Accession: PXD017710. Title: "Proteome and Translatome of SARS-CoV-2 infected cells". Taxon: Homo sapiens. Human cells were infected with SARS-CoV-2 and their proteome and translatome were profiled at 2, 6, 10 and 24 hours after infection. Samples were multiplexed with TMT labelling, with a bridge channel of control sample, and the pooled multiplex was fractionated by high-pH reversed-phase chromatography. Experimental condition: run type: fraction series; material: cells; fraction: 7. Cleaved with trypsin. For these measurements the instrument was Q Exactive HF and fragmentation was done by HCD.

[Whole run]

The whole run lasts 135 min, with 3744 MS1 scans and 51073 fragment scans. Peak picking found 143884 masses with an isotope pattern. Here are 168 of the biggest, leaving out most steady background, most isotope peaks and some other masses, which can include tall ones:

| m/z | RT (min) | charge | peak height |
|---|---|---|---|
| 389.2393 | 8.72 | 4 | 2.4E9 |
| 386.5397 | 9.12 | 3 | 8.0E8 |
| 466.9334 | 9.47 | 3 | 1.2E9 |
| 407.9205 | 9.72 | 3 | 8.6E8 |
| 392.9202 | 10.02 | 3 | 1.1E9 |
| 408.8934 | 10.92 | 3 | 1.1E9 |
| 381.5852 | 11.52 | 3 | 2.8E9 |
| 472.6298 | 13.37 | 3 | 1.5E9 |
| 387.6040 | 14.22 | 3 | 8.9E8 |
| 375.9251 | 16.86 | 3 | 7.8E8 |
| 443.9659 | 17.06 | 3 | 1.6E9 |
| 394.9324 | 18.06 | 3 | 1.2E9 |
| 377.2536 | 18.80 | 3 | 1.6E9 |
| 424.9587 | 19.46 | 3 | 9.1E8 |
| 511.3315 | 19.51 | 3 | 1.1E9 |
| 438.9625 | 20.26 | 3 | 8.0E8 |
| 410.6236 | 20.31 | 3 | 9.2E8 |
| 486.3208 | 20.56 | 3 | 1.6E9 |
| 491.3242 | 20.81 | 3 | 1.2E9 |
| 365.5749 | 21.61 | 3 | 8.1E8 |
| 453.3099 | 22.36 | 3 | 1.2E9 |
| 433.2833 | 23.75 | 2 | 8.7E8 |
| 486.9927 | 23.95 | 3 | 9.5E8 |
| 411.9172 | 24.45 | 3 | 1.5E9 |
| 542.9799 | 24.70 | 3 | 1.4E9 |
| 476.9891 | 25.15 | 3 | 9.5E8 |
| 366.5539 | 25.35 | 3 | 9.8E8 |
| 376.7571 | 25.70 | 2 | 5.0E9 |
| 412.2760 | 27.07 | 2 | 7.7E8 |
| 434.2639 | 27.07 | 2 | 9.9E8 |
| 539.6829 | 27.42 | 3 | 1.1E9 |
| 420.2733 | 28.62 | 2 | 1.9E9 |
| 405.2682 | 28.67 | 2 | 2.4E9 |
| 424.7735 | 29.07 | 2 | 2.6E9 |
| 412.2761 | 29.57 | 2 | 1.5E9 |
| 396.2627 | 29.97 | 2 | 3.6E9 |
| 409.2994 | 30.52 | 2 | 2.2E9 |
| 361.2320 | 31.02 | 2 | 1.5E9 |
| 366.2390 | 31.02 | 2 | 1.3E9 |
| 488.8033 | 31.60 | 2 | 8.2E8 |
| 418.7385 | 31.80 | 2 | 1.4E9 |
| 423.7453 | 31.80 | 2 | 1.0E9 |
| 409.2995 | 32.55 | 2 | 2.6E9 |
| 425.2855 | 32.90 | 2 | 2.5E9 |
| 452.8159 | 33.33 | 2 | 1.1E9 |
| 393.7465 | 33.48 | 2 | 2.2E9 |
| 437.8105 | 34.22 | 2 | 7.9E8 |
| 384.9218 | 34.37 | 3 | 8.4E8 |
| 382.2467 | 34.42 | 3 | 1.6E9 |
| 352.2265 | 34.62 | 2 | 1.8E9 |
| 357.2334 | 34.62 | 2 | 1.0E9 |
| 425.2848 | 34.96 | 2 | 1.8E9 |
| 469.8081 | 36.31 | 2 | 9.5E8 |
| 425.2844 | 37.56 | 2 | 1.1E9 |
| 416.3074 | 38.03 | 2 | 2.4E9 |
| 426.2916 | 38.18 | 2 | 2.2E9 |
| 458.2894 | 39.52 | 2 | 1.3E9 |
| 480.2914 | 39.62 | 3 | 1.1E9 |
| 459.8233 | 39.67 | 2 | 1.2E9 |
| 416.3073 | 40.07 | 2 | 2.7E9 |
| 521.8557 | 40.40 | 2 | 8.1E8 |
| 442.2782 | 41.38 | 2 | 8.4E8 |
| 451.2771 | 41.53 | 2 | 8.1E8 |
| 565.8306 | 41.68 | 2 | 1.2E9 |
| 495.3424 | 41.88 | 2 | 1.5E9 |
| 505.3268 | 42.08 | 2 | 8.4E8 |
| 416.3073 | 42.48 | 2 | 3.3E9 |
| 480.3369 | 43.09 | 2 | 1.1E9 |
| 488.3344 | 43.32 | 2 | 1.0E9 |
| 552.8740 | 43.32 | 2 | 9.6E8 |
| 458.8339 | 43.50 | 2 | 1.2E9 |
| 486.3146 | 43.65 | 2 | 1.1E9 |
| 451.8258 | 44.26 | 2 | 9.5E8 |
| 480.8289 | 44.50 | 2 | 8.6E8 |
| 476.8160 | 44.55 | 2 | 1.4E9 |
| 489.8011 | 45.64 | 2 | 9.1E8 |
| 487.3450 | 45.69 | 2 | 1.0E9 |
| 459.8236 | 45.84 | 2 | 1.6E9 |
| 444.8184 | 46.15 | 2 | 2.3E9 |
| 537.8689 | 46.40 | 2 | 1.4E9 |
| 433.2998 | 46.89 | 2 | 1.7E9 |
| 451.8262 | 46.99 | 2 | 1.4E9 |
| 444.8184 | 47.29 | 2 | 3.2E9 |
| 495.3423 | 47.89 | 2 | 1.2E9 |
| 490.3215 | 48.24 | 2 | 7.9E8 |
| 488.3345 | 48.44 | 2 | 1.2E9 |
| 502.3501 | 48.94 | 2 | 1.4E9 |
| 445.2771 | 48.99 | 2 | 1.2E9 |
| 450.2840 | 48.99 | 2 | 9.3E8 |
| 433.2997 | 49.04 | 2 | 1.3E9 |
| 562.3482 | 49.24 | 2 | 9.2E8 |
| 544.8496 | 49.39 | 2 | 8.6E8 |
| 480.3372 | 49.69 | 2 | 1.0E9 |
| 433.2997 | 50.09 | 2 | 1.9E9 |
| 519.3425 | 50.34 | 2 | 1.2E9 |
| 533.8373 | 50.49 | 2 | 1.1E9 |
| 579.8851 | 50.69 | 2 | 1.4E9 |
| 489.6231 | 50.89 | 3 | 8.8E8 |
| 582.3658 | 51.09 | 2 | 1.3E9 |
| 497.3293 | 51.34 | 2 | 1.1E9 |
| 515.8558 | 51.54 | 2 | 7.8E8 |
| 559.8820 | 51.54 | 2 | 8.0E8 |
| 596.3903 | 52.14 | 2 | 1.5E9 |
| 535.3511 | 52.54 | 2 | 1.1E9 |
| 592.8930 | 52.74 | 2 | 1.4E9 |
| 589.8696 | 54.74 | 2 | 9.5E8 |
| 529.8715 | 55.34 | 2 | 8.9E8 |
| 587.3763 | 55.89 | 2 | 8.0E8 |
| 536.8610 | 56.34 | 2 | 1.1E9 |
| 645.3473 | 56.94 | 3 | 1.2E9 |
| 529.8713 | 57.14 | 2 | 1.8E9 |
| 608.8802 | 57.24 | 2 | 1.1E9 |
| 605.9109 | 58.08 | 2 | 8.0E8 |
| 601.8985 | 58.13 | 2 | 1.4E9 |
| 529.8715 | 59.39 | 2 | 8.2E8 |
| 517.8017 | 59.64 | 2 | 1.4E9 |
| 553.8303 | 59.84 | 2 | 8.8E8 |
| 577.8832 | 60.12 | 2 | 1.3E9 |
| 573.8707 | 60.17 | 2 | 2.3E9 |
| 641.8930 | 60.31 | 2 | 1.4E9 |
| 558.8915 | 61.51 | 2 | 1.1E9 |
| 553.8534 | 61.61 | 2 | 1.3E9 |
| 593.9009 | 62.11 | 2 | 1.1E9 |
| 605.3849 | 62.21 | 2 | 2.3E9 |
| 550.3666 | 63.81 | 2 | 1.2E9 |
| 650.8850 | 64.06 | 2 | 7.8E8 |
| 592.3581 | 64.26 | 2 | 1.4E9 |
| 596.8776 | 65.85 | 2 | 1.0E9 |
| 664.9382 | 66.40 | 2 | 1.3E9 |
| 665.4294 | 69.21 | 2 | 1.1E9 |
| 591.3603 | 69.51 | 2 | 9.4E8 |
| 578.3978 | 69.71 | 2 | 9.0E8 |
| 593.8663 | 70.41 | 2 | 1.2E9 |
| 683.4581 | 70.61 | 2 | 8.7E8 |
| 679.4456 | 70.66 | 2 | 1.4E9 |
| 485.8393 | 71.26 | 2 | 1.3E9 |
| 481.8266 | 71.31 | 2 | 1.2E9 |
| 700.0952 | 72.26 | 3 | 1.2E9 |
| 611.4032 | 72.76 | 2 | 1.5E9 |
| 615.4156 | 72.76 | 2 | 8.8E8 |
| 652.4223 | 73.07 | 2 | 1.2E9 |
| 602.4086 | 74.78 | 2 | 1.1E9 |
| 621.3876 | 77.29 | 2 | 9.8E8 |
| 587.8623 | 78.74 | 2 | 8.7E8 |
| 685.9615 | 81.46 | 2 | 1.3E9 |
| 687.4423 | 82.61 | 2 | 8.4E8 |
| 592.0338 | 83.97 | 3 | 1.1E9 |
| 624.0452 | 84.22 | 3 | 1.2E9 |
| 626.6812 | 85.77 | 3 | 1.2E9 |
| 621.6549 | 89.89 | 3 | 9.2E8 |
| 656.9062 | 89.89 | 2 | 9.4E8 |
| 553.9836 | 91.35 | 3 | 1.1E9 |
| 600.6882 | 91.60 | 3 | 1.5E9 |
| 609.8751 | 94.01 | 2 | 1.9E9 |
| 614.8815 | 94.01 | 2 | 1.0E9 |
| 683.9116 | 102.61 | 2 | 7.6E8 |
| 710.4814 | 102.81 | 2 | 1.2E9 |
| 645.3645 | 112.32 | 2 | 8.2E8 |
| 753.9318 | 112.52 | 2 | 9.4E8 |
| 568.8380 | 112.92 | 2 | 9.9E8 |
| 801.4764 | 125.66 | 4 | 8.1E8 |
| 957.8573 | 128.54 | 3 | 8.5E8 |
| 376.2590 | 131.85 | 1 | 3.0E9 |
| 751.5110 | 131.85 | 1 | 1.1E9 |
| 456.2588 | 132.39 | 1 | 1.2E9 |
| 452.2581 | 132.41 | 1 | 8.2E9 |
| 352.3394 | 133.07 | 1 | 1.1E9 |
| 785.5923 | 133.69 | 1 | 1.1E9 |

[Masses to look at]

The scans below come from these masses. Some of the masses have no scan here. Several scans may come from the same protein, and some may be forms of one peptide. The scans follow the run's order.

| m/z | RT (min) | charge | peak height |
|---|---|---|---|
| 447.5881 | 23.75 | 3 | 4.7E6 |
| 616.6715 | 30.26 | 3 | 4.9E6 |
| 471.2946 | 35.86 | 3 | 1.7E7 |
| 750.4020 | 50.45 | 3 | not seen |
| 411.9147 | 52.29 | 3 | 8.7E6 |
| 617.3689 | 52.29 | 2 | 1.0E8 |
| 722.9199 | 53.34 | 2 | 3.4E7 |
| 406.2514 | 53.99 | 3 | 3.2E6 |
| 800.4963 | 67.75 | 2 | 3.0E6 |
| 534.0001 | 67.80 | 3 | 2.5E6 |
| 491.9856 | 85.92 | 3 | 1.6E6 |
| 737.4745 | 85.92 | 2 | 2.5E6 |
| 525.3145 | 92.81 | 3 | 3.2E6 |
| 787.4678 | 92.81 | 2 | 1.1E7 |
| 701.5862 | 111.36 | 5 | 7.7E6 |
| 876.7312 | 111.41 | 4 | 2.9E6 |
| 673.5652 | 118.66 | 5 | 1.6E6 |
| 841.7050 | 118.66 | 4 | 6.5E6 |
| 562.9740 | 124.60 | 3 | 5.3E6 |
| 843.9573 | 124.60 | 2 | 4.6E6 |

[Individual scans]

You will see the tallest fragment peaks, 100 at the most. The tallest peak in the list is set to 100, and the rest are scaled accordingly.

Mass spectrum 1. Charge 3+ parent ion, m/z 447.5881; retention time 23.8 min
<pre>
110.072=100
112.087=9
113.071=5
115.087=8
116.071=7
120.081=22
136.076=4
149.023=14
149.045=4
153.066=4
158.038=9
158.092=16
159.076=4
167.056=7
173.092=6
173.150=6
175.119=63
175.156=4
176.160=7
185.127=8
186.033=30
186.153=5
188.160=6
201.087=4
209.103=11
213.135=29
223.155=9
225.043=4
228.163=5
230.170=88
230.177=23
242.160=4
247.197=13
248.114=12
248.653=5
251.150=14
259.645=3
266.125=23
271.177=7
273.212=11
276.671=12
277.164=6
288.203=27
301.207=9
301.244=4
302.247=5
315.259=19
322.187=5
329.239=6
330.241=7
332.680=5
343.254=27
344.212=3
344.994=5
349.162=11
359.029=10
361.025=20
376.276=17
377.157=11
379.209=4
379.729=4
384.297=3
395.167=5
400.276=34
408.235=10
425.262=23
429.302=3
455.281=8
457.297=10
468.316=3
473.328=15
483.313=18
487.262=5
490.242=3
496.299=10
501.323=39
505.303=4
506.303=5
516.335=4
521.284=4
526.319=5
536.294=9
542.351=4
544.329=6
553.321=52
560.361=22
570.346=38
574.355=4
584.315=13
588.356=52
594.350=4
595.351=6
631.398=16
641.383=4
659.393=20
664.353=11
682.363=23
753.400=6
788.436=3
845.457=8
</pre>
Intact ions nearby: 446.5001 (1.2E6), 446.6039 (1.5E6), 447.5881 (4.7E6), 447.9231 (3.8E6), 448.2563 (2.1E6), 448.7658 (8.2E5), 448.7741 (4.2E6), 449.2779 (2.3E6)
Best match: [+229.1629]-LGTSAEGAHLR - very strong
Source protein: Rab3 GTPase-activating protein catalytic subunit (RAB3GAP1, Q15042)
Fragment assignments: 175.119 -> y(1), 288.203 -> y(2), 425.262 -> y(3), 213.135 -> y(3)^2, 496.299 -> y(4), 248.653 -> y(4)^2, 553.321 -> y(5), 277.164 -> y(5)^2, 682.363 -> y(6), 753.400 -> y(7), 343.254 -> b(1), 400.276 -> b(2), 501.323 -> b(3), 588.356 -> b(4), 659.393 -> b(5), 788.436 -> b(6), 845.457 -> b(7), 158.092 -> y(1)-NH3, 271.177 -> y(2)-NH3, 408.235 -> y(3)-NH3, 536.294 -> y(5)-NH3, 664.353 -> y(6)-H2O, 332.680 -> y(6)-H2O^2, 483.313 -> b(3)-H2O, 570.346 -> b(4)-H2O, 641.383 -> b(5)-H2O, 315.259 -> a(1), 473.328 -> a(3), 560.361 -> a(4), 631.398 -> a(5), 159.076 -> int(GT), 173.092 -> int(AE-CO), 201.087 -> int(AE), 209.103 -> int(AH), 223.155 -> int(HL-CO), 251.150 -> int(HL), 266.125 -> int(GAH), 322.187 -> int(AHL), 379.209 -> int(GAHL), 395.167 -> int(EGAH), 110.072 -> immonium H, 112.087 -> immonium R-NH3, 230.170 -> cleaved tag

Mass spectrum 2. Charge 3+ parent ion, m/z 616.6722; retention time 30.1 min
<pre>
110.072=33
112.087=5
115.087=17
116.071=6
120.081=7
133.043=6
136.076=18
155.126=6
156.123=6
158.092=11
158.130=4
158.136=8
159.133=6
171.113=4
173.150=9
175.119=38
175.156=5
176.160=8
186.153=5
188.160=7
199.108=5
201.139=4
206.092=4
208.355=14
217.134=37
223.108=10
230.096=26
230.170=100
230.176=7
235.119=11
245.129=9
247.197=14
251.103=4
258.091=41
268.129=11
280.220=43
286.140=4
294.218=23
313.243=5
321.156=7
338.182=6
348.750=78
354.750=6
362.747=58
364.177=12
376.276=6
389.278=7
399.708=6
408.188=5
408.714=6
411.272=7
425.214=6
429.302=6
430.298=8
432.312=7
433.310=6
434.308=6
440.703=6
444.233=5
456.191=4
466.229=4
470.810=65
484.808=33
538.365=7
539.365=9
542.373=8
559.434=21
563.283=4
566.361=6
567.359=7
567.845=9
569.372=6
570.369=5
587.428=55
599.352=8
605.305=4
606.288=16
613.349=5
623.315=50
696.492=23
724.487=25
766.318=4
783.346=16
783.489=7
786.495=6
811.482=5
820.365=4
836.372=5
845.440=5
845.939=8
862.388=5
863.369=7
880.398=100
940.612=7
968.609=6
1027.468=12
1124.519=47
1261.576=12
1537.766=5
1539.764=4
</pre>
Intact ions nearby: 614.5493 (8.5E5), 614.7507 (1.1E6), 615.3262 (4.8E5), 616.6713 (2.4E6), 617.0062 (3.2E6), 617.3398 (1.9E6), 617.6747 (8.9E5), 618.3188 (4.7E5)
Best match: [+229.1629]-K[+229.1629]HPFPC[+57.0215]PTSYR - very strong
Source protein: NADPH--cytochrome P450 reductase (POR, P16435)
Fragment assignments: 175.119 -> y(1), 338.182 -> y(2), 425.214 -> y(3), 623.315 -> y(5), 783.346 -> y(6), 880.398 -> y(7), 440.703 -> y(7)^2, 1027.468 -> y(8), 1124.519 -> y(9), 1261.576 -> y(10), 587.428 -> b(1), 294.218 -> b(1)^2, 724.487 -> b(2), 362.747 -> b(2)^2, 411.272 -> b(3)^2, 968.609 -> b(4), 484.808 -> b(4)^2, 613.349 -> b(6)^2, 158.092 -> y(1)-NH3, 321.156 -> y(2)-NH3, 408.188 -> y(3)-NH3, 605.305 -> y(5)-H2O, 606.288 -> y(5)-NH3, 766.318 -> y(6)-NH3, 862.388 -> y(7)-H2O, 863.369 -> y(7)-NH3, 559.434 -> a(1), 696.492 -> a(2), 940.612 -> a(4), 171.113 -> int(PT-CO), 199.108 -> int(PT), 217.134 -> int(PF-CO), 223.108 -> int(SY-CO), 230.096 -> int(PC[+57.0215]-CO), 235.119 -> int(HP), 245.129 -> int(PF), 251.103 -> int(SY), 258.091 -> int(PC[+57.0215]), 268.129 -> int(PTS-H2O), 286.140 -> int(PTS), 456.191 -> int(PC[+57.0215]PT), 110.072 -> immonium H, 112.087 -> immonium R-NH3, 120.081 -> immonium F, 133.043 -> immonium C(cam), 136.076 -> immonium Y, 230.170 -> cleaved tag

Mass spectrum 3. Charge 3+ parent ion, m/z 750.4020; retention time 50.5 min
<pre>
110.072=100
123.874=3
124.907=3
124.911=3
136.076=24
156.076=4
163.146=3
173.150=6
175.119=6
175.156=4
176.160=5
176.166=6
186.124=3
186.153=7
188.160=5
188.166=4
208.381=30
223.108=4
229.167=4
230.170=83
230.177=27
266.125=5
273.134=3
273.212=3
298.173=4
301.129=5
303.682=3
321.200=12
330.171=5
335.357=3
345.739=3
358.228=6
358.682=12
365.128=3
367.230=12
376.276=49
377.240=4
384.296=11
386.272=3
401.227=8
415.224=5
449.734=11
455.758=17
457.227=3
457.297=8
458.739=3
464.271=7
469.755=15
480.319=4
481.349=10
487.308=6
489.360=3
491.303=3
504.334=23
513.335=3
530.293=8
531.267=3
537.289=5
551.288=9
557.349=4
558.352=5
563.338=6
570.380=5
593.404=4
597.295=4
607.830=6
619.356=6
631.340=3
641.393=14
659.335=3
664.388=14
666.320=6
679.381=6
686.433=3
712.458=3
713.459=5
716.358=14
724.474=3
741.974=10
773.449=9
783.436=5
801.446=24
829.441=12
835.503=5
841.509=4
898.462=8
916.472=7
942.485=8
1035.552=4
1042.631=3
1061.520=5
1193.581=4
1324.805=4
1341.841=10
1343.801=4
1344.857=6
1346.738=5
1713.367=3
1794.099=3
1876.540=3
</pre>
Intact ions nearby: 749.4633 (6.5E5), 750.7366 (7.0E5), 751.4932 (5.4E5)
Best match: [+229.1629]-FSVTHHYLVQESTDK[+229.1629] - very strong
Source protein: Rab3 GTPase-activating protein catalytic subunit (RAB3GAP1, Q15042)
Fragment assignments: 376.276 -> y(1), 491.303 -> y(2), 679.381 -> y(4), 1035.552 -> y(7), 377.240 -> b(1), 464.271 -> b(2), 563.338 -> b(3), 664.388 -> b(4), 801.446 -> b(5), 401.227 -> b(5)^2, 469.755 -> b(6)^2, 551.288 -> b(7)^2, 607.830 -> b(8)^2, 783.436 -> b(5)-H2O, 773.449 -> a(5), 110.072 -> immonium H, 136.076 -> immonium Y, 230.170 -> cleaved tag
Likely co-fragmented peptide: [+229.1629]-HYEGLSYNVDSLHQK[+229.1629], 3+, precursor 750.06. Ions: 504.334 -> y(2), 530.293 -> b(2), 641.393 -> y(3), 659.335 -> b(3), 716.358 -> b(4), 829.441 -> b(5), 841.509 -> y(5), 916.472 -> b(6), 1193.581 -> b(8)

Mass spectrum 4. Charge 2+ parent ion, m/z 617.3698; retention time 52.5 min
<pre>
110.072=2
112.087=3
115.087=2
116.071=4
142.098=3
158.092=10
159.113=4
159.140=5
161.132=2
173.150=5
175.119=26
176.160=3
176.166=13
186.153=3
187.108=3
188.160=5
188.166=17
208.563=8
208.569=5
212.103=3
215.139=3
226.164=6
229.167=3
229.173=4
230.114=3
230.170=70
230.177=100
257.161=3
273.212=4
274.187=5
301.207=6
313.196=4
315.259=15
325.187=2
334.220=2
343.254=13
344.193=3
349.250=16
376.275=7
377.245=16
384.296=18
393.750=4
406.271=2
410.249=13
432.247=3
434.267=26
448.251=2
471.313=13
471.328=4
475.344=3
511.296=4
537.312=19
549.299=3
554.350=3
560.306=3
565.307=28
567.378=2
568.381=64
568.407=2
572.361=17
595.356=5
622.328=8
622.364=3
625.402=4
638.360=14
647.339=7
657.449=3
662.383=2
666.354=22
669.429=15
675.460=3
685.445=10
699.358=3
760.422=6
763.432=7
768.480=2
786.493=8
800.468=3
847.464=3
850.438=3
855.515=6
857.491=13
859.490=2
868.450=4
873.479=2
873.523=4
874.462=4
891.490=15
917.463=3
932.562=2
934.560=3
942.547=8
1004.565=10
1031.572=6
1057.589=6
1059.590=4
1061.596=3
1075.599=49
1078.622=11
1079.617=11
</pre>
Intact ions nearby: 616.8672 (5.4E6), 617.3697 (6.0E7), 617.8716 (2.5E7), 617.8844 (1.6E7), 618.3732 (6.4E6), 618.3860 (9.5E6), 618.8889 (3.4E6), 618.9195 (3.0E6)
Best match: [+229.1629]-IQTLTSSVR - very strong
Source protein: NADPH--cytochrome P450 reductase (POR, P16435)
Fragment assignments: 175.119 -> y(1), 274.187 -> y(2), 448.251 -> y(4), 549.299 -> y(5), 662.383 -> y(6), 763.432 -> y(7), 891.490 -> y(8), 343.254 -> b(1), 471.313 -> b(2), 572.361 -> b(3), 685.445 -> b(4), 786.493 -> b(5), 873.523 -> b(6), 158.092 -> y(1)-NH3, 257.161 -> y(2)-NH3, 344.193 -> y(3)-NH3, 873.479 -> y(8)-H2O, 874.462 -> y(8)-NH3, 554.350 -> b(3)-H2O, 768.480 -> b(5)-H2O, 855.515 -> b(6)-H2O, 942.547 -> b(7)-H2O, 315.259 -> a(1), 657.449 -> a(4), 112.087 -> immonium R-NH3, 230.170 -> cleaved tag

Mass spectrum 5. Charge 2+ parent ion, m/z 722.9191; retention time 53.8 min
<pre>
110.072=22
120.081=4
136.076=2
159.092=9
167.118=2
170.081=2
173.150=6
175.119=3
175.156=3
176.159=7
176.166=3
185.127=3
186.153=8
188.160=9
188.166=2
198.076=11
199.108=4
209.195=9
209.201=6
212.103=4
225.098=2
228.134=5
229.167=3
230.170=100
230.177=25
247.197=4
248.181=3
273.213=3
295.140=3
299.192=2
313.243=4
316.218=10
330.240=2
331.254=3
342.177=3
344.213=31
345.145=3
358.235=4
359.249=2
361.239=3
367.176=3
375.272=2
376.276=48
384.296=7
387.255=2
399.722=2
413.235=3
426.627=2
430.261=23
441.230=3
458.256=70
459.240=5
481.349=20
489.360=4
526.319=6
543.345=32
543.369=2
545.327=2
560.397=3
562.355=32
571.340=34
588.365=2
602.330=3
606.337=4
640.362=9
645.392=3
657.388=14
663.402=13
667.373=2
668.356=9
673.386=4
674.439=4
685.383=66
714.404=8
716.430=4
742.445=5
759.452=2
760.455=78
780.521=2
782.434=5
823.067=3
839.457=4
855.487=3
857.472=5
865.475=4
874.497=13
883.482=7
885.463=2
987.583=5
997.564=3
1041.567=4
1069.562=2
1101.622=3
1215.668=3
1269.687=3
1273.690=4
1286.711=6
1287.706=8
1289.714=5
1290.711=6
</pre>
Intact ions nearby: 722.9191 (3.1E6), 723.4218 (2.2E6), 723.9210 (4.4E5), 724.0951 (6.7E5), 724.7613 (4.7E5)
Best match: [+229.1629]-NNLNPTWK[+229.1629] - very strong
Source protein: Copine-1 (CPNE1, Q99829)
Fragment assignments: 376.276 -> y(1), 562.355 -> y(2), 663.402 -> y(3), 760.455 -> y(4), 874.497 -> y(5), 987.583 -> y(6), 1101.622 -> y(7), 344.213 -> b(1), 458.256 -> b(2), 571.340 -> b(3), 685.383 -> b(4), 782.434 -> b(5), 883.482 -> b(6), 1069.562 -> b(7), 359.249 -> y(1)-NH3, 545.327 -> y(2)-NH3, 645.392 -> y(3)-H2O, 742.445 -> y(4)-H2O, 857.472 -> y(5)-NH3, 441.230 -> b(2)-NH3, 667.373 -> b(4)-H2O, 668.356 -> b(4)-NH3, 865.475 -> b(6)-H2O, 316.218 -> a(1), 430.261 -> a(2), 543.345 -> a(3), 657.388 -> a(4), 855.487 -> a(6), 1041.567 -> a(7), 714.404 -> precursor-NH3^2, 199.108 -> int(PT), 212.103 -> int(NP), 228.134 -> int(NL), 342.177 -> int(NLN), 159.092 -> immonium W, 230.170 -> cleaved tag

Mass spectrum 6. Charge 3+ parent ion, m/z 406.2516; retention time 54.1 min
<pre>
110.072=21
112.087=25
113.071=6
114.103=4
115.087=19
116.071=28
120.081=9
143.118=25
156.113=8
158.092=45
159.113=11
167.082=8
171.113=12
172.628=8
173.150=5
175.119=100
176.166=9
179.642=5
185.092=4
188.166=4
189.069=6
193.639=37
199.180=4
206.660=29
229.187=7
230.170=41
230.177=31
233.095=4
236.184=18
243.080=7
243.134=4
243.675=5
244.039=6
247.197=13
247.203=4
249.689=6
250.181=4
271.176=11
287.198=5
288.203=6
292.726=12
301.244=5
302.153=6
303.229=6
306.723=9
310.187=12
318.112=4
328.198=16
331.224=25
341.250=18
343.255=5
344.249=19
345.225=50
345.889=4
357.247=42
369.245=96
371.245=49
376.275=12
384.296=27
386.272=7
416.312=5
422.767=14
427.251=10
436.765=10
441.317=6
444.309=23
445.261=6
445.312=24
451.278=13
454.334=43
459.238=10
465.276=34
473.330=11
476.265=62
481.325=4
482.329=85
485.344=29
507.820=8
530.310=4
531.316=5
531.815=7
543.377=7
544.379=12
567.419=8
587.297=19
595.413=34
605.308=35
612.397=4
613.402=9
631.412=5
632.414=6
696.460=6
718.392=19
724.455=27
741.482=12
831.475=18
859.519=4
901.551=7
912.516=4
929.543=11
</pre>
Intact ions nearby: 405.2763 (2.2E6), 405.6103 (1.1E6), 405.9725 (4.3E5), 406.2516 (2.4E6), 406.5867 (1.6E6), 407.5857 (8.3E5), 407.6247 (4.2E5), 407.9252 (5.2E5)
Best match: [+229.1629]-RLLEMGLR - very strong
Source protein: Nicotinate phosphoribosyltransferase (NAPRT, Q6XQN6)
Fragment assignments: 175.119 -> y(1), 288.203 -> y(2), 345.225 -> y(3), 476.265 -> y(4), 605.308 -> y(5), 718.392 -> y(6), 831.475 -> y(7), 386.272 -> b(1), 193.639 -> b(1)^2, 250.181 -> b(2)^2, 306.723 -> b(3)^2, 741.482 -> b(4), 371.245 -> b(4)^2, 436.765 -> b(5)^2, 929.543 -> b(6), 465.276 -> b(6)^2, 158.092 -> y(1)-NH3, 271.176 -> y(2)-NH3, 328.198 -> y(3)-NH3, 459.238 -> y(4)-NH3, 587.297 -> y(5)-H2O, 482.329 -> b(2)-NH3, 595.413 -> b(3)-NH3, 724.455 -> b(4)-NH3, 912.516 -> b(6)-NH3, 901.551 -> a(6), 143.118 -> int(GL-CO), 171.113 -> int(GL), 189.069 -> int(MG), 243.134 -> int(LE), 302.153 -> int(MGL), 318.112 -> int(EMG), 112.087 -> immonium R-NH3, 230.170 -> cleaved tag

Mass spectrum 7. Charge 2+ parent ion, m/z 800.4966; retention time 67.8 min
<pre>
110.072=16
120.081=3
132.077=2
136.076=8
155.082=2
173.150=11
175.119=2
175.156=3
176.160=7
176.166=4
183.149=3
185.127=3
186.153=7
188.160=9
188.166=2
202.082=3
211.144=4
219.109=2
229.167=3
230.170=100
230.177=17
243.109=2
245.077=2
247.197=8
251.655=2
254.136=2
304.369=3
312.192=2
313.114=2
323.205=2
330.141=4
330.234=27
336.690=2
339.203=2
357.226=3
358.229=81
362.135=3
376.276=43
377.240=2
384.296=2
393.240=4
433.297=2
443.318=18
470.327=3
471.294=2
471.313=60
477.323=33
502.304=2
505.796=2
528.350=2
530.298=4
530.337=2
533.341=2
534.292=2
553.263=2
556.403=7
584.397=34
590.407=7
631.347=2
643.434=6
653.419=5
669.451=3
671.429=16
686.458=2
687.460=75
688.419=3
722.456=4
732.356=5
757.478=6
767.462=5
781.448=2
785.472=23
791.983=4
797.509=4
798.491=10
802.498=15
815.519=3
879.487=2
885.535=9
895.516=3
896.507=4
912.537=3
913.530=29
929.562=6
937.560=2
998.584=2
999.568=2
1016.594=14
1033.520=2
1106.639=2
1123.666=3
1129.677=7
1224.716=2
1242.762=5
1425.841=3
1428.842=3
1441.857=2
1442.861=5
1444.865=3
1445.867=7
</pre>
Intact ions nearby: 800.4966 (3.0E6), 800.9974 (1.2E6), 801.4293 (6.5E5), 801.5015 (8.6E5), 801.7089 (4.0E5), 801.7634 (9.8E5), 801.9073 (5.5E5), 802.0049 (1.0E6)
Best match: [+229.1629]-QLLSNQPLTK[+229.1629] - very strong
Source protein: DENN domain-containing protein 5B (DENND5B, Q6ZUT9)
Fragment assignments: 376.276 -> y(1), 477.323 -> y(2), 590.407 -> y(3), 687.460 -> y(4), 815.519 -> y(5), 929.562 -> y(6), 1016.594 -> y(7), 1129.677 -> y(8), 1242.762 -> y(9), 358.229 -> b(1), 471.313 -> b(2), 584.397 -> b(3), 671.429 -> b(4), 785.472 -> b(5), 913.530 -> b(6), 1123.666 -> b(8), 1224.716 -> b(9), 669.451 -> y(4)-H2O, 797.509 -> y(5)-H2O, 798.491 -> y(5)-NH3, 912.537 -> y(6)-NH3, 998.584 -> y(7)-H2O, 999.568 -> y(7)-NH3, 653.419 -> b(4)-H2O, 767.462 -> b(5)-H2O, 895.516 -> b(6)-H2O, 896.507 -> b(6)-NH3, 1106.639 -> b(8)-NH3, 330.234 -> a(1), 443.318 -> a(2), 556.403 -> a(3), 643.434 -> a(4), 757.478 -> a(5), 885.535 -> a(6), 791.983 -> precursor-NH3^2, 183.149 -> int(PL-CO), 202.082 -> int(SN), 211.144 -> int(PL), 243.109 -> int(NQ), 312.192 -> int(PLT), 330.141 -> int(SNQ), 339.203 -> int(QPL), 230.170 -> cleaved tag

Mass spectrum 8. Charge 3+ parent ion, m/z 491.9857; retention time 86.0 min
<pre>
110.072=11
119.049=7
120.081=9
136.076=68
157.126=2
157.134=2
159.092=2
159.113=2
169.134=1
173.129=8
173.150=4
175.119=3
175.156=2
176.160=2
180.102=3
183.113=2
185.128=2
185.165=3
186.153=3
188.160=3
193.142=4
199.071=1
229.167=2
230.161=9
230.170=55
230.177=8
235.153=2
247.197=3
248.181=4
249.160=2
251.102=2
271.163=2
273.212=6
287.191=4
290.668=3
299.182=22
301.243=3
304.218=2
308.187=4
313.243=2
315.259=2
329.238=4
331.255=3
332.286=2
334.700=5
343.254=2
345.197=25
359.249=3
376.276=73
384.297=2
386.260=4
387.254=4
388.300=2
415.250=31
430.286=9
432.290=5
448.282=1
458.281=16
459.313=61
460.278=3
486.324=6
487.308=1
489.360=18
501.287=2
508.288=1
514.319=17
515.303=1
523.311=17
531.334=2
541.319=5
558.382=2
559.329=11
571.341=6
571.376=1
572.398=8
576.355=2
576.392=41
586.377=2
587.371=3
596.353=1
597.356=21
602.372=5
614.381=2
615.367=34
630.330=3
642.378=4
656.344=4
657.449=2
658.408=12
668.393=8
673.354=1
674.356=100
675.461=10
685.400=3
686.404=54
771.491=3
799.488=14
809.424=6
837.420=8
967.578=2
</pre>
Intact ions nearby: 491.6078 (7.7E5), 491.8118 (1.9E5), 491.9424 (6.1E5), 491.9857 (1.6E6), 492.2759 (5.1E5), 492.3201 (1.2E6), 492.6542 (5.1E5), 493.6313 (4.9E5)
Best match: [+229.1629]-GQVTALVSLK[+229.1629] - very strong
Source protein: Isoform 2 of BRCA2 and CDKN1A-interacting protein (BCCIP, Q9P287-2)
Fragment assignments: 376.276 -> y(1), 489.360 -> y(2), 576.392 -> y(3), 675.461 -> y(4), 287.191 -> b(1), 415.250 -> b(2), 514.319 -> b(3), 615.367 -> b(4), 686.404 -> b(5), 799.488 -> b(6), 359.249 -> y(1)-NH3, 558.382 -> y(3)-H2O, 657.449 -> y(4)-H2O, 386.260 -> y(5)-NH3^2, 597.356 -> b(4)-H2O, 668.393 -> b(5)-H2O, 967.578 -> b(8)-H2O, 387.254 -> a(2), 486.324 -> a(3), 587.371 -> a(4), 658.408 -> a(5), 771.491 -> a(6), 230.170 -> cleaved tag

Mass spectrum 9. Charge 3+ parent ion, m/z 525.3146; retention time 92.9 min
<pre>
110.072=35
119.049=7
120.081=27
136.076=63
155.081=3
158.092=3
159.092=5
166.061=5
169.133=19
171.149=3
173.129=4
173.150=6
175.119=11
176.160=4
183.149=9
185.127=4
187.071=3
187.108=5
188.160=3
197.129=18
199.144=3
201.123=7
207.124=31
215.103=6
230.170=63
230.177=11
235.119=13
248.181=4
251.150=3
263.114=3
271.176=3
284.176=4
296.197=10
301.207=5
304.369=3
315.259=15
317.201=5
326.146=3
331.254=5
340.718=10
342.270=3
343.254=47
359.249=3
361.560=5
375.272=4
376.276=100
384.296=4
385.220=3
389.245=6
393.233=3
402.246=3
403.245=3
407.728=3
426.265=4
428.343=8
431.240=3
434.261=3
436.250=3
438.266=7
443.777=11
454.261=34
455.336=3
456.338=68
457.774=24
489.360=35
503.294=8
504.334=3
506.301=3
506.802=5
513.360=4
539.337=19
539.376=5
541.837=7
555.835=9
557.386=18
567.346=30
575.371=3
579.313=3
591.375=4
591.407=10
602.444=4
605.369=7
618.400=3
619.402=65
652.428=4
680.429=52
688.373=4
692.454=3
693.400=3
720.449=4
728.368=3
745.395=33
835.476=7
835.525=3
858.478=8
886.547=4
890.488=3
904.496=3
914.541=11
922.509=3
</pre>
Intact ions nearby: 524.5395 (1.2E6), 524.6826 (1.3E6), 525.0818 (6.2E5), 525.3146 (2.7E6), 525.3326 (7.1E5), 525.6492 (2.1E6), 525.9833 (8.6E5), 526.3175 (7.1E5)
Best match: [+229.1629]-LLYPLGGQTNLR - very strong
Source protein: Nucleoporin NUP188 (NUP188, Q5SRE5)
Fragment assignments: 175.119 -> y(1), 402.246 -> y(3), 503.294 -> y(4), 688.373 -> y(6), 745.395 -> y(7), 858.478 -> y(8), 343.254 -> b(1), 456.338 -> b(2), 619.402 -> b(3), 158.092 -> y(1)-NH3, 271.176 -> y(2)-NH3, 385.220 -> y(3)-NH3, 728.368 -> y(7)-NH3, 315.259 -> a(1), 428.343 -> a(2), 591.407 -> a(3), 136.076 -> immonium Y, 230.170 -> cleaved tag
Likely co-fragmented peptide: [+229.1629]-SHILPHPVVVADLLK[+229.1629], 4+, precursor 524.83. Ions: 376.276 -> y(1), 454.261 -> b(2), 489.360 -> y(2), 567.346 -> b(3), 602.444 -> y(3), 680.429 -> b(4), 914.541 -> b(6)

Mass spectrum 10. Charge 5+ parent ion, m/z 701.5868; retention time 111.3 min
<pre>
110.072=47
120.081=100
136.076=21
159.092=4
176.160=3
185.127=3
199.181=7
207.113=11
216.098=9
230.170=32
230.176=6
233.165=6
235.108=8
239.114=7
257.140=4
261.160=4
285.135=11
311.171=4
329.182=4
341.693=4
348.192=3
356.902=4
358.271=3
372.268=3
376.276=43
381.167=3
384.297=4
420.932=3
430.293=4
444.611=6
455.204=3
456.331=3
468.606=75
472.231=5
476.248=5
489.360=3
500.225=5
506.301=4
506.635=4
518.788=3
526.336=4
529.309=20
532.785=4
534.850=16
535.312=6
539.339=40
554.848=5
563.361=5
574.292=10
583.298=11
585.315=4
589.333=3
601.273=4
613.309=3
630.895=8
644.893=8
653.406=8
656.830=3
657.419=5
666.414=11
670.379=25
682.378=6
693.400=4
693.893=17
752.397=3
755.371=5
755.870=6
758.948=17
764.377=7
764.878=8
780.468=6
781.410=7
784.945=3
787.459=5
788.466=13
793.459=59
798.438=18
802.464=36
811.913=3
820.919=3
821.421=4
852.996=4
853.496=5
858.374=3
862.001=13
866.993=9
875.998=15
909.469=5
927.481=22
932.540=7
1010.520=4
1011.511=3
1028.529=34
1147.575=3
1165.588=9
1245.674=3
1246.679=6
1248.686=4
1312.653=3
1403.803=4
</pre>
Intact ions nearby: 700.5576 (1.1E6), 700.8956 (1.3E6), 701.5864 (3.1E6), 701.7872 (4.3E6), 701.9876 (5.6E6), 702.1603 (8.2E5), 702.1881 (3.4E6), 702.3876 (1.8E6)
Best match: [+229.1629]-RK[+229.1629]PVEGYDISFLITNFHTEQMYK[+229.1629] - very strong
Source protein: Actin-related protein 2/3 complex subunit 4 (ARPC4, P59998)
Fragment assignments: 376.276 -> y(1), 539.339 -> y(2), 670.379 -> y(3), 798.438 -> y(4), 927.481 -> y(5), 1028.529 -> y(6), 1165.588 -> y(7), 583.298 -> y(7)^2, 1312.653 -> y(8), 656.830 -> y(8)^2, 764.377 -> y(10)^2, 820.919 -> y(11)^2, 585.315 -> y(12)^3, 372.268 -> b(2)^2, 534.850 -> b(5)^2, 356.902 -> b(5)^3, 563.361 -> b(6)^2, 644.893 -> b(7)^2, 1403.803 -> b(8), 468.606 -> b(8)^3, 758.948 -> b(9)^2, 506.301 -> b(9)^3, 802.464 -> b(10)^2, 535.312 -> b(10)^3, 875.998 -> b(11)^2, 932.540 -> b(12)^2, 693.400 -> b(14)^3, 781.410 -> y(4)-NH3, 909.469 -> y(5)-H2O, 1010.520 -> y(6)-H2O, 1011.511 -> y(6)-NH3, 1147.575 -> y(7)-H2O, 574.292 -> y(7)-H2O^2, 755.371 -> y(10)-H2O^2, 755.870 -> y(10)-NH3^2, 811.913 -> y(11)-H2O^2, 526.336 -> b(5)-NH3^2, 554.848 -> b(6)-NH3^2, 693.893 -> b(8)-NH3^2, 793.459 -> b(10)-H2O^2, 866.993 -> b(11)-H2O^2, 207.113 -> int(SF-CO), 216.098 -> int(TN), 233.165 -> int(FL-CO), 235.108 -> int(SF), 239.114 -> int(HT), 257.140 -> int(FH-CO), 261.160 -> int(FL), 285.135 -> int(FH), 311.171 -> int(ITN-H2O), 329.182 -> int(ITN), 348.192 -> int(ISF), 476.248 -> int(ITNF), 500.225 -> int(TNFH), 110.072 -> immonium H, 120.081 -> immonium F, 136.076 -> immonium Y, 230.170 -> cleaved tag, 506.635 -> b(9)^3 M+1, 764.878 -> y(10)^2 M+1, 821.421 -> y(11)^2 M+1

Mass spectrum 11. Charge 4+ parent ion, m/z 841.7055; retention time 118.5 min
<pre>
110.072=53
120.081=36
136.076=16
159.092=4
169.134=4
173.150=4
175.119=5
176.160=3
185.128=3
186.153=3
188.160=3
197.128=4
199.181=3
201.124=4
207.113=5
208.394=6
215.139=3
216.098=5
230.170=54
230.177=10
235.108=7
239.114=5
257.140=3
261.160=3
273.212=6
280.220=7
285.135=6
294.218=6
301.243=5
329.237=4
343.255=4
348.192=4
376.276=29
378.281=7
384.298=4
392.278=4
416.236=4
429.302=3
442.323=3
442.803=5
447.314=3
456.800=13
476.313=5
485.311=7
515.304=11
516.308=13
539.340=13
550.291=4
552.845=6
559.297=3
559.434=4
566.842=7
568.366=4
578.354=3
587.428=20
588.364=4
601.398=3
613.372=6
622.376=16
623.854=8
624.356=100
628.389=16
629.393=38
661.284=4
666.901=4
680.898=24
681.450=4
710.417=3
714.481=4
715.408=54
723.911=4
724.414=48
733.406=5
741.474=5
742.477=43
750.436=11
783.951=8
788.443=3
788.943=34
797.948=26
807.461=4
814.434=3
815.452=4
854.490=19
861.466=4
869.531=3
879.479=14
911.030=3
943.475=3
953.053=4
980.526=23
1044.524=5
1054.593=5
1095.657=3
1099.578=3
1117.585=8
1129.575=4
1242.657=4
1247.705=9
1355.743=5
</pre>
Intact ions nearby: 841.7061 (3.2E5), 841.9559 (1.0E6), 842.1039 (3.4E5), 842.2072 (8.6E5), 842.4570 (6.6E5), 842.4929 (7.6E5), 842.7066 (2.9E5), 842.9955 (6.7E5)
Best match: [+229.1629]-K[+229.1629]PVEGYDISFLITNFHTEQM[+15.9949]YK[+229.1629] - very strong
Source protein: Actin-related protein 2/3 complex subunit 4 (ARPC4, P59998)
Fragment assignments: 376.276 -> y(1), 539.340 -> y(2), 814.434 -> y(4), 943.475 -> y(5), 1044.524 -> y(6), 587.428 -> b(1), 294.218 -> b(1)^2, 392.278 -> b(3)^2, 456.800 -> b(4)^2, 485.311 -> b(5)^2, 566.842 -> b(6)^2, 1247.705 -> b(7), 624.356 -> b(7)^2, 680.898 -> b(8)^2, 724.414 -> b(9)^2, 797.948 -> b(10)^2, 854.490 -> b(11)^2, 911.030 -> b(12)^2, 622.376 -> y(3)-CH4SO, 750.436 -> y(4)-CH4SO, 879.479 -> y(5)-CH4SO, 980.526 -> y(6)-CH4SO, 1117.585 -> y(7)-CH4SO, 715.408 -> b(9)-H2O^2, 788.943 -> b(10)-H2O^2, 559.434 -> a(1), 169.134 -> int(PV-CO), 197.128 -> int(PV), 201.124 -> int(IS), 207.113 -> int(SF-CO), 215.139 -> int(IT), 216.098 -> int(TN), 235.108 -> int(SF), 239.114 -> int(HT), 257.140 -> int(FH-CO), 261.160 -> int(FL), 285.135 -> int(FH), 348.192 -> int(ISF), 661.284 -> int(PVEGYD), 110.072 -> immonium H, 120.081 -> immonium F, 136.076 -> immonium Y, 230.170 -> cleaved tag

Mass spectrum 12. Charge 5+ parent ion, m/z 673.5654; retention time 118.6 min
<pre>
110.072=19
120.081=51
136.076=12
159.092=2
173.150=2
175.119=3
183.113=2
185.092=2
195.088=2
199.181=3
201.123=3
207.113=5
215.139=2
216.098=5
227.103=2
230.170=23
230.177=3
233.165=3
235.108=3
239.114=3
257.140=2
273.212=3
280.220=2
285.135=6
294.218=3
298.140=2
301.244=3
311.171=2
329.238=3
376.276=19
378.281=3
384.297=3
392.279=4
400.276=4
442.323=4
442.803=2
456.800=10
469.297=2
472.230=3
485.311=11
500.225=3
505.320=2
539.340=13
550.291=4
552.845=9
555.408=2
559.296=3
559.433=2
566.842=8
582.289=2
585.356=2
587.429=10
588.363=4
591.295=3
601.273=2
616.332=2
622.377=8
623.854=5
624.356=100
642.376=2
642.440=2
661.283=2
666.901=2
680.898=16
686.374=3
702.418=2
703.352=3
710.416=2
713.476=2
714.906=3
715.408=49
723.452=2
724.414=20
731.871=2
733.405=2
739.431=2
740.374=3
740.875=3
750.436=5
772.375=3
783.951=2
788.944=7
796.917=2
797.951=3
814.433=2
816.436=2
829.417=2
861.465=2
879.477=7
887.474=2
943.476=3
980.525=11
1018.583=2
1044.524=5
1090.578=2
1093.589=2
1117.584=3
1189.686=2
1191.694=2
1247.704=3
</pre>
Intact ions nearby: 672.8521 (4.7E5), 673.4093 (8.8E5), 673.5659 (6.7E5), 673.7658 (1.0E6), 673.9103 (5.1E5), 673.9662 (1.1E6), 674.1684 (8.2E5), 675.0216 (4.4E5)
The same neutral mass as scan 11, in a different charge state and at about the same time. Shared peaks include that scan's b(8)^2, b(9)^2, b(10)^2, y(1), y(2), y(4), y(5) and y(6).
Best match: [+229.1629]-K[+229.1629]PVEGYDISFLITNFHTEQM[+15.9949]YK[+229.1629] - very strong
Source protein: Actin-related protein 2/3 complex subunit 4 (ARPC4, P59998)
Fragment assignments: 376.276 -> y(1), 539.340 -> y(2), 686.374 -> y(3), 814.433 -> y(4), 943.476 -> y(5), 1044.524 -> y(6), 591.295 -> y(7)^2, 772.375 -> y(10)^2, 587.429 -> b(1), 294.218 -> b(1)^2, 392.279 -> b(3)^2, 456.800 -> b(4)^2, 485.311 -> b(5)^2, 566.842 -> b(6)^2, 1247.704 -> b(7), 624.356 -> b(7)^2, 680.898 -> b(8)^2, 724.414 -> b(9)^2, 797.951 -> b(10)^2, 1018.583 -> b(14)^2, 622.377 -> y(3)-CH4SO, 750.436 -> y(4)-CH4SO, 879.477 -> y(5)-CH4SO, 980.525 -> y(6)-CH4SO, 1117.584 -> y(7)-CH4SO, 559.296 -> y(7)-CH4SO^2, 582.289 -> y(7)-H2O^2, 740.374 -> y(10)-CH4SO^2, 715.408 -> b(9)-H2O^2, 788.944 -> b(10)-H2O^2, 559.433 -> a(1), 183.113 -> int(IS-H2O), 201.123 -> int(IS), 207.113 -> int(SF-CO), 215.139 -> int(IT), 216.098 -> int(TN), 235.108 -> int(SF), 239.114 -> int(HT), 257.140 -> int(FH-CO), 285.135 -> int(FH), 500.225 -> int(TNFH), 661.283 -> int(PVEGYD), 110.072 -> immonium H, 120.081 -> immonium F, 136.076 -> immonium Y, 230.170 -> cleaved tag, 740.875 -> y(10)-CH4SO^2 M+1

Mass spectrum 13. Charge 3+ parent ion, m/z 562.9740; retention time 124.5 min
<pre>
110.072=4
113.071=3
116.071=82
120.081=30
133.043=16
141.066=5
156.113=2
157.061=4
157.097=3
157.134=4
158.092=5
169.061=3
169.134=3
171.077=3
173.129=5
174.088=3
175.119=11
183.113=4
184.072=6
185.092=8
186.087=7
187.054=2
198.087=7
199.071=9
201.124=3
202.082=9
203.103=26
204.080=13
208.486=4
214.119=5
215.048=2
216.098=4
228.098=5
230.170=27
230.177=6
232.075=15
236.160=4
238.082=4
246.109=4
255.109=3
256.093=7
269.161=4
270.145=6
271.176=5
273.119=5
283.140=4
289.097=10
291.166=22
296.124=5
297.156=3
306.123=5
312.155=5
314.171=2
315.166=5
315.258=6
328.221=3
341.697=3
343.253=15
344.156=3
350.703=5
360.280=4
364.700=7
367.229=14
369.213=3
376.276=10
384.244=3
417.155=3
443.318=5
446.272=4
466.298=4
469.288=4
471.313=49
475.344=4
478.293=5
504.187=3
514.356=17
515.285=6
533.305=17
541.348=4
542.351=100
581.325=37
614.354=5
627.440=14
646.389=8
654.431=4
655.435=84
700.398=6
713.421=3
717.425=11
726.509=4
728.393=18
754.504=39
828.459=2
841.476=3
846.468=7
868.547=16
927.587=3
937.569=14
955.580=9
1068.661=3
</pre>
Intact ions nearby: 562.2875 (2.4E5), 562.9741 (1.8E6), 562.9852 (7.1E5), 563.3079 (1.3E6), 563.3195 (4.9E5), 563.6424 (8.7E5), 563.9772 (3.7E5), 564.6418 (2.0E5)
Best match: [+229.1629]-LQALVNSLC[+57.0215]AGQSP - very strong
Source protein: Nicotinate phosphoribosyltransferase (NAPRT, Q6XQN6)
Fragment assignments: 116.071 -> y(1), 203.103 -> y(2), 343.253 -> b(1), 471.313 -> b(2), 542.351 -> b(3), 655.435 -> b(4), 754.504 -> b(5), 868.547 -> b(6), 955.580 -> b(7), 1068.661 -> b(8), 185.092 -> y(2)-H2O, 937.569 -> b(7)-H2O, 315.258 -> a(1), 443.318 -> a(2), 514.356 -> a(3), 627.440 -> a(4), 726.509 -> a(5), 927.587 -> a(7), 158.092 -> int(GQ-CO), 173.129 -> int(SL-CO), 174.088 -> int(NS-CO), 183.113 -> int(SL-H2O), 184.072 -> int(NS-H2O), 186.087 -> int(GQ), 198.087 -> int(QS-H2O), 201.124 -> int(SL), 202.082 -> int(NS), 204.080 -> int(C[+57.0215]A-CO), 214.119 -> int(VN), 216.098 -> int(QS), 232.075 -> int(C[+57.0215]A), 255.109 -> int(GQS-H2O), 273.119 -> int(GQS), 289.097 -> int(C[+57.0215]AG), 297.156 -> int(NSL-H2O), 315.166 -> int(NSL), 344.156 -> int(AGQS), 417.155 -> int(C[+57.0215]AGQ), 133.043 -> immonium C(cam), 230.170 -> cleaved tag

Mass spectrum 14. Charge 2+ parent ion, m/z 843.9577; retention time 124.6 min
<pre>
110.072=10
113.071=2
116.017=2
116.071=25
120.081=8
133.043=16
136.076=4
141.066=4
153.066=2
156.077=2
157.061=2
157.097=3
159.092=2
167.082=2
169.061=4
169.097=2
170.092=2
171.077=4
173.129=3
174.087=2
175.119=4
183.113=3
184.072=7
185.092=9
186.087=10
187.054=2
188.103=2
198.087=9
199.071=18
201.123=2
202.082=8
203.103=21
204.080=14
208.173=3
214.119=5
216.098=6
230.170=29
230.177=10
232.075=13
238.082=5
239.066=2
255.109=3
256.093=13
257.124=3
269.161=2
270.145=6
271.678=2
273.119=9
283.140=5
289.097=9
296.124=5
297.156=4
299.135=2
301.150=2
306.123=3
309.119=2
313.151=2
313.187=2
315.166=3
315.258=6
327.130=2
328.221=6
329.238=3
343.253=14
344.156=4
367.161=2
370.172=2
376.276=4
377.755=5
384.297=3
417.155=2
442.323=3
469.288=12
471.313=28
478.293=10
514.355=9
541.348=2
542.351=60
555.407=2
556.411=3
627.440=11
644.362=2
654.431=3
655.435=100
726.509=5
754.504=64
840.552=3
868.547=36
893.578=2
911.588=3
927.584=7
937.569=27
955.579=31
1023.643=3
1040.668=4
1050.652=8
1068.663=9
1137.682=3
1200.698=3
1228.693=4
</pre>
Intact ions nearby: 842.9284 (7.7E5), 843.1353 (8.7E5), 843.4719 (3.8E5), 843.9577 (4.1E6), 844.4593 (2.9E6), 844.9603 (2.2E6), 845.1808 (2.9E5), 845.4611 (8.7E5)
Same neutral mass as scan 13, in a different charge state and at about the same time. Shared peaks include scan 13's b(3), b(4), b(5), b(6), b(7), b(8), y(1) and y(2).
Best match: [+229.1629]-LQALVNSLC[+57.0215]AGQSP - very strong
Source protein: Nicotinate phosphoribosyltransferase (NAPRT, Q6XQN6)
Fragment assignments: 116.071 -> y(1), 203.103 -> y(2), 343.253 -> b(1), 471.313 -> b(2), 542.351 -> b(3), 655.435 -> b(4), 754.504 -> b(5), 868.547 -> b(6), 955.579 -> b(7), 1068.663 -> b(8), 1228.693 -> b(9), 185.092 -> y(2)-H2O, 313.151 -> y(3)-H2O, 370.172 -> y(4)-H2O, 937.569 -> b(7)-H2O, 1050.652 -> b(8)-H2O, 315.258 -> a(1), 514.355 -> a(3), 627.440 -> a(4), 726.509 -> a(5), 840.552 -> a(6), 927.584 -> a(7), 1040.668 -> a(8), 1200.698 -> a(9), 173.129 -> int(SL-CO), 174.087 -> int(NS-CO), 183.113 -> int(SL-H2O), 184.072 -> int(NS-H2O), 186.087 -> int(GQ), 188.103 -> int(QS-CO), 198.087 -> int(QS-H2O), 201.123 -> int(SL), 202.082 -> int(NS), 204.080 -> int(C[+57.0215]A-CO), 214.119 -> int(VN), 216.098 -> int(QS), 232.075 -> int(C[+57.0215]A), 255.109 -> int(GQS-H2O), 257.124 -> int(AGQ), 273.119 -> int(GQS), 283.140 -> int(VNS-H2O), 289.097 -> int(C[+57.0215]AG), 297.156 -> int(NSL-H2O), 301.150 -> int(VNS), 313.187 -> int(QAL), 315.166 -> int(NSL), 344.156 -> int(AGQS), 417.155 -> int(C[+57.0215]AGQ), 133.043 -> immonium C(cam), 230.170 -> cleaved tag

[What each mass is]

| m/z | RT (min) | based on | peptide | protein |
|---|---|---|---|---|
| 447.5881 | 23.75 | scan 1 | [+229.1629]-LGTSAEGAHLR | RAB3GAP1 |
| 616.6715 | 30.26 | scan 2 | [+229.1629]-K[+229.1629]HPFPC[+57.0215]PTSYR | POR |
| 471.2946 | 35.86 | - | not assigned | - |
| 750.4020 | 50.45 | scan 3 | [+229.1629]-FSVTHHYLVQESTDK[+229.1629] | RAB3GAP1 |
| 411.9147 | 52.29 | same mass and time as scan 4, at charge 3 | [+229.1629]-IQTLTSSVR | POR |
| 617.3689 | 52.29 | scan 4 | [+229.1629]-IQTLTSSVR | POR |
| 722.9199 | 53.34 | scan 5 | [+229.1629]-NNLNPTWK[+229.1629] | CPNE1 |
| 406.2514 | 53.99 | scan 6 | [+229.1629]-RLLEMGLR | NAPRT |
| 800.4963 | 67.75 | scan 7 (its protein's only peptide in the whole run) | [+229.1629]-QLLSNQPLTK[+229.1629] | DENND5B (rests on one peptide) |
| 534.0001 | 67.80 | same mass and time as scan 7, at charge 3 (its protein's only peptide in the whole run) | [+229.1629]-QLLSNQPLTK[+229.1629] | DENND5B (rests on one peptide) |
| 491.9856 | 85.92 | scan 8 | [+229.1629]-GQVTALVSLK[+229.1629] | BCCIP |
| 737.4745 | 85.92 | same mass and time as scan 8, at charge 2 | [+229.1629]-GQVTALVSLK[+229.1629] | BCCIP |
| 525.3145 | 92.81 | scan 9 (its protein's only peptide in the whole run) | [+229.1629]-LLYPLGGQTNLR | NUP188 (rests on one peptide) |
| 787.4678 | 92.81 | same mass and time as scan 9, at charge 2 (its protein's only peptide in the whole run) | [+229.1629]-LLYPLGGQTNLR | NUP188 (rests on one peptide) |
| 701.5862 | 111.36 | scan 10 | [+229.1629]-RK[+229.1629]PVEGYDISFLITNFHTEQMYK[+229.1629] | ARPC4 |
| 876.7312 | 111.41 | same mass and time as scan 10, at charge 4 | [+229.1629]-RK[+229.1629]PVEGYDISFLITNFHTEQMYK[+229.1629] | ARPC4 |
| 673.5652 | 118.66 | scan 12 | [+229.1629]-K[+229.1629]PVEGYDISFLITNFHTEQM[+15.9949]YK[+229.1629] | ARPC4 |
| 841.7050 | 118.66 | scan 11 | [+229.1629]-K[+229.1629]PVEGYDISFLITNFHTEQM[+15.9949]YK[+229.1629] | ARPC4 |
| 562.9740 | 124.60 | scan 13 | [+229.1629]-LQALVNSLC[+57.0215]AGQSP | NAPRT |
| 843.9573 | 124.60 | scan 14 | [+229.1629]-LQALVNSLC[+57.0215]AGQSP | NAPRT |

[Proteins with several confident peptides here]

- Scans 1 and 3: 2 peptides of Rab3 GTPase-activating protein catalytic subunit (RAB3GAP1, Q15042). These scans cover residues 72-86 and 661-671 of its 981 residues.
- Scans 2 and 4: 2 peptides of NADPH--cytochrome P450 reductase (POR, P16435). These scans cover residues 57-65 and 358-368 of its 677 residues.
- Scans 6, 13 and 14: 2 peptides of Nicotinate phosphoribosyltransferase (NAPRT, Q6XQN6). These scans cover residues 164-171 and 525-538 of its 538 residues.
- Scans 10, 11 and 12: 2 peptides of Actin-related protein 2/3 complex subunit 4 (ARPC4, P59998). These scans cover residues 106-128 of its 168 residues.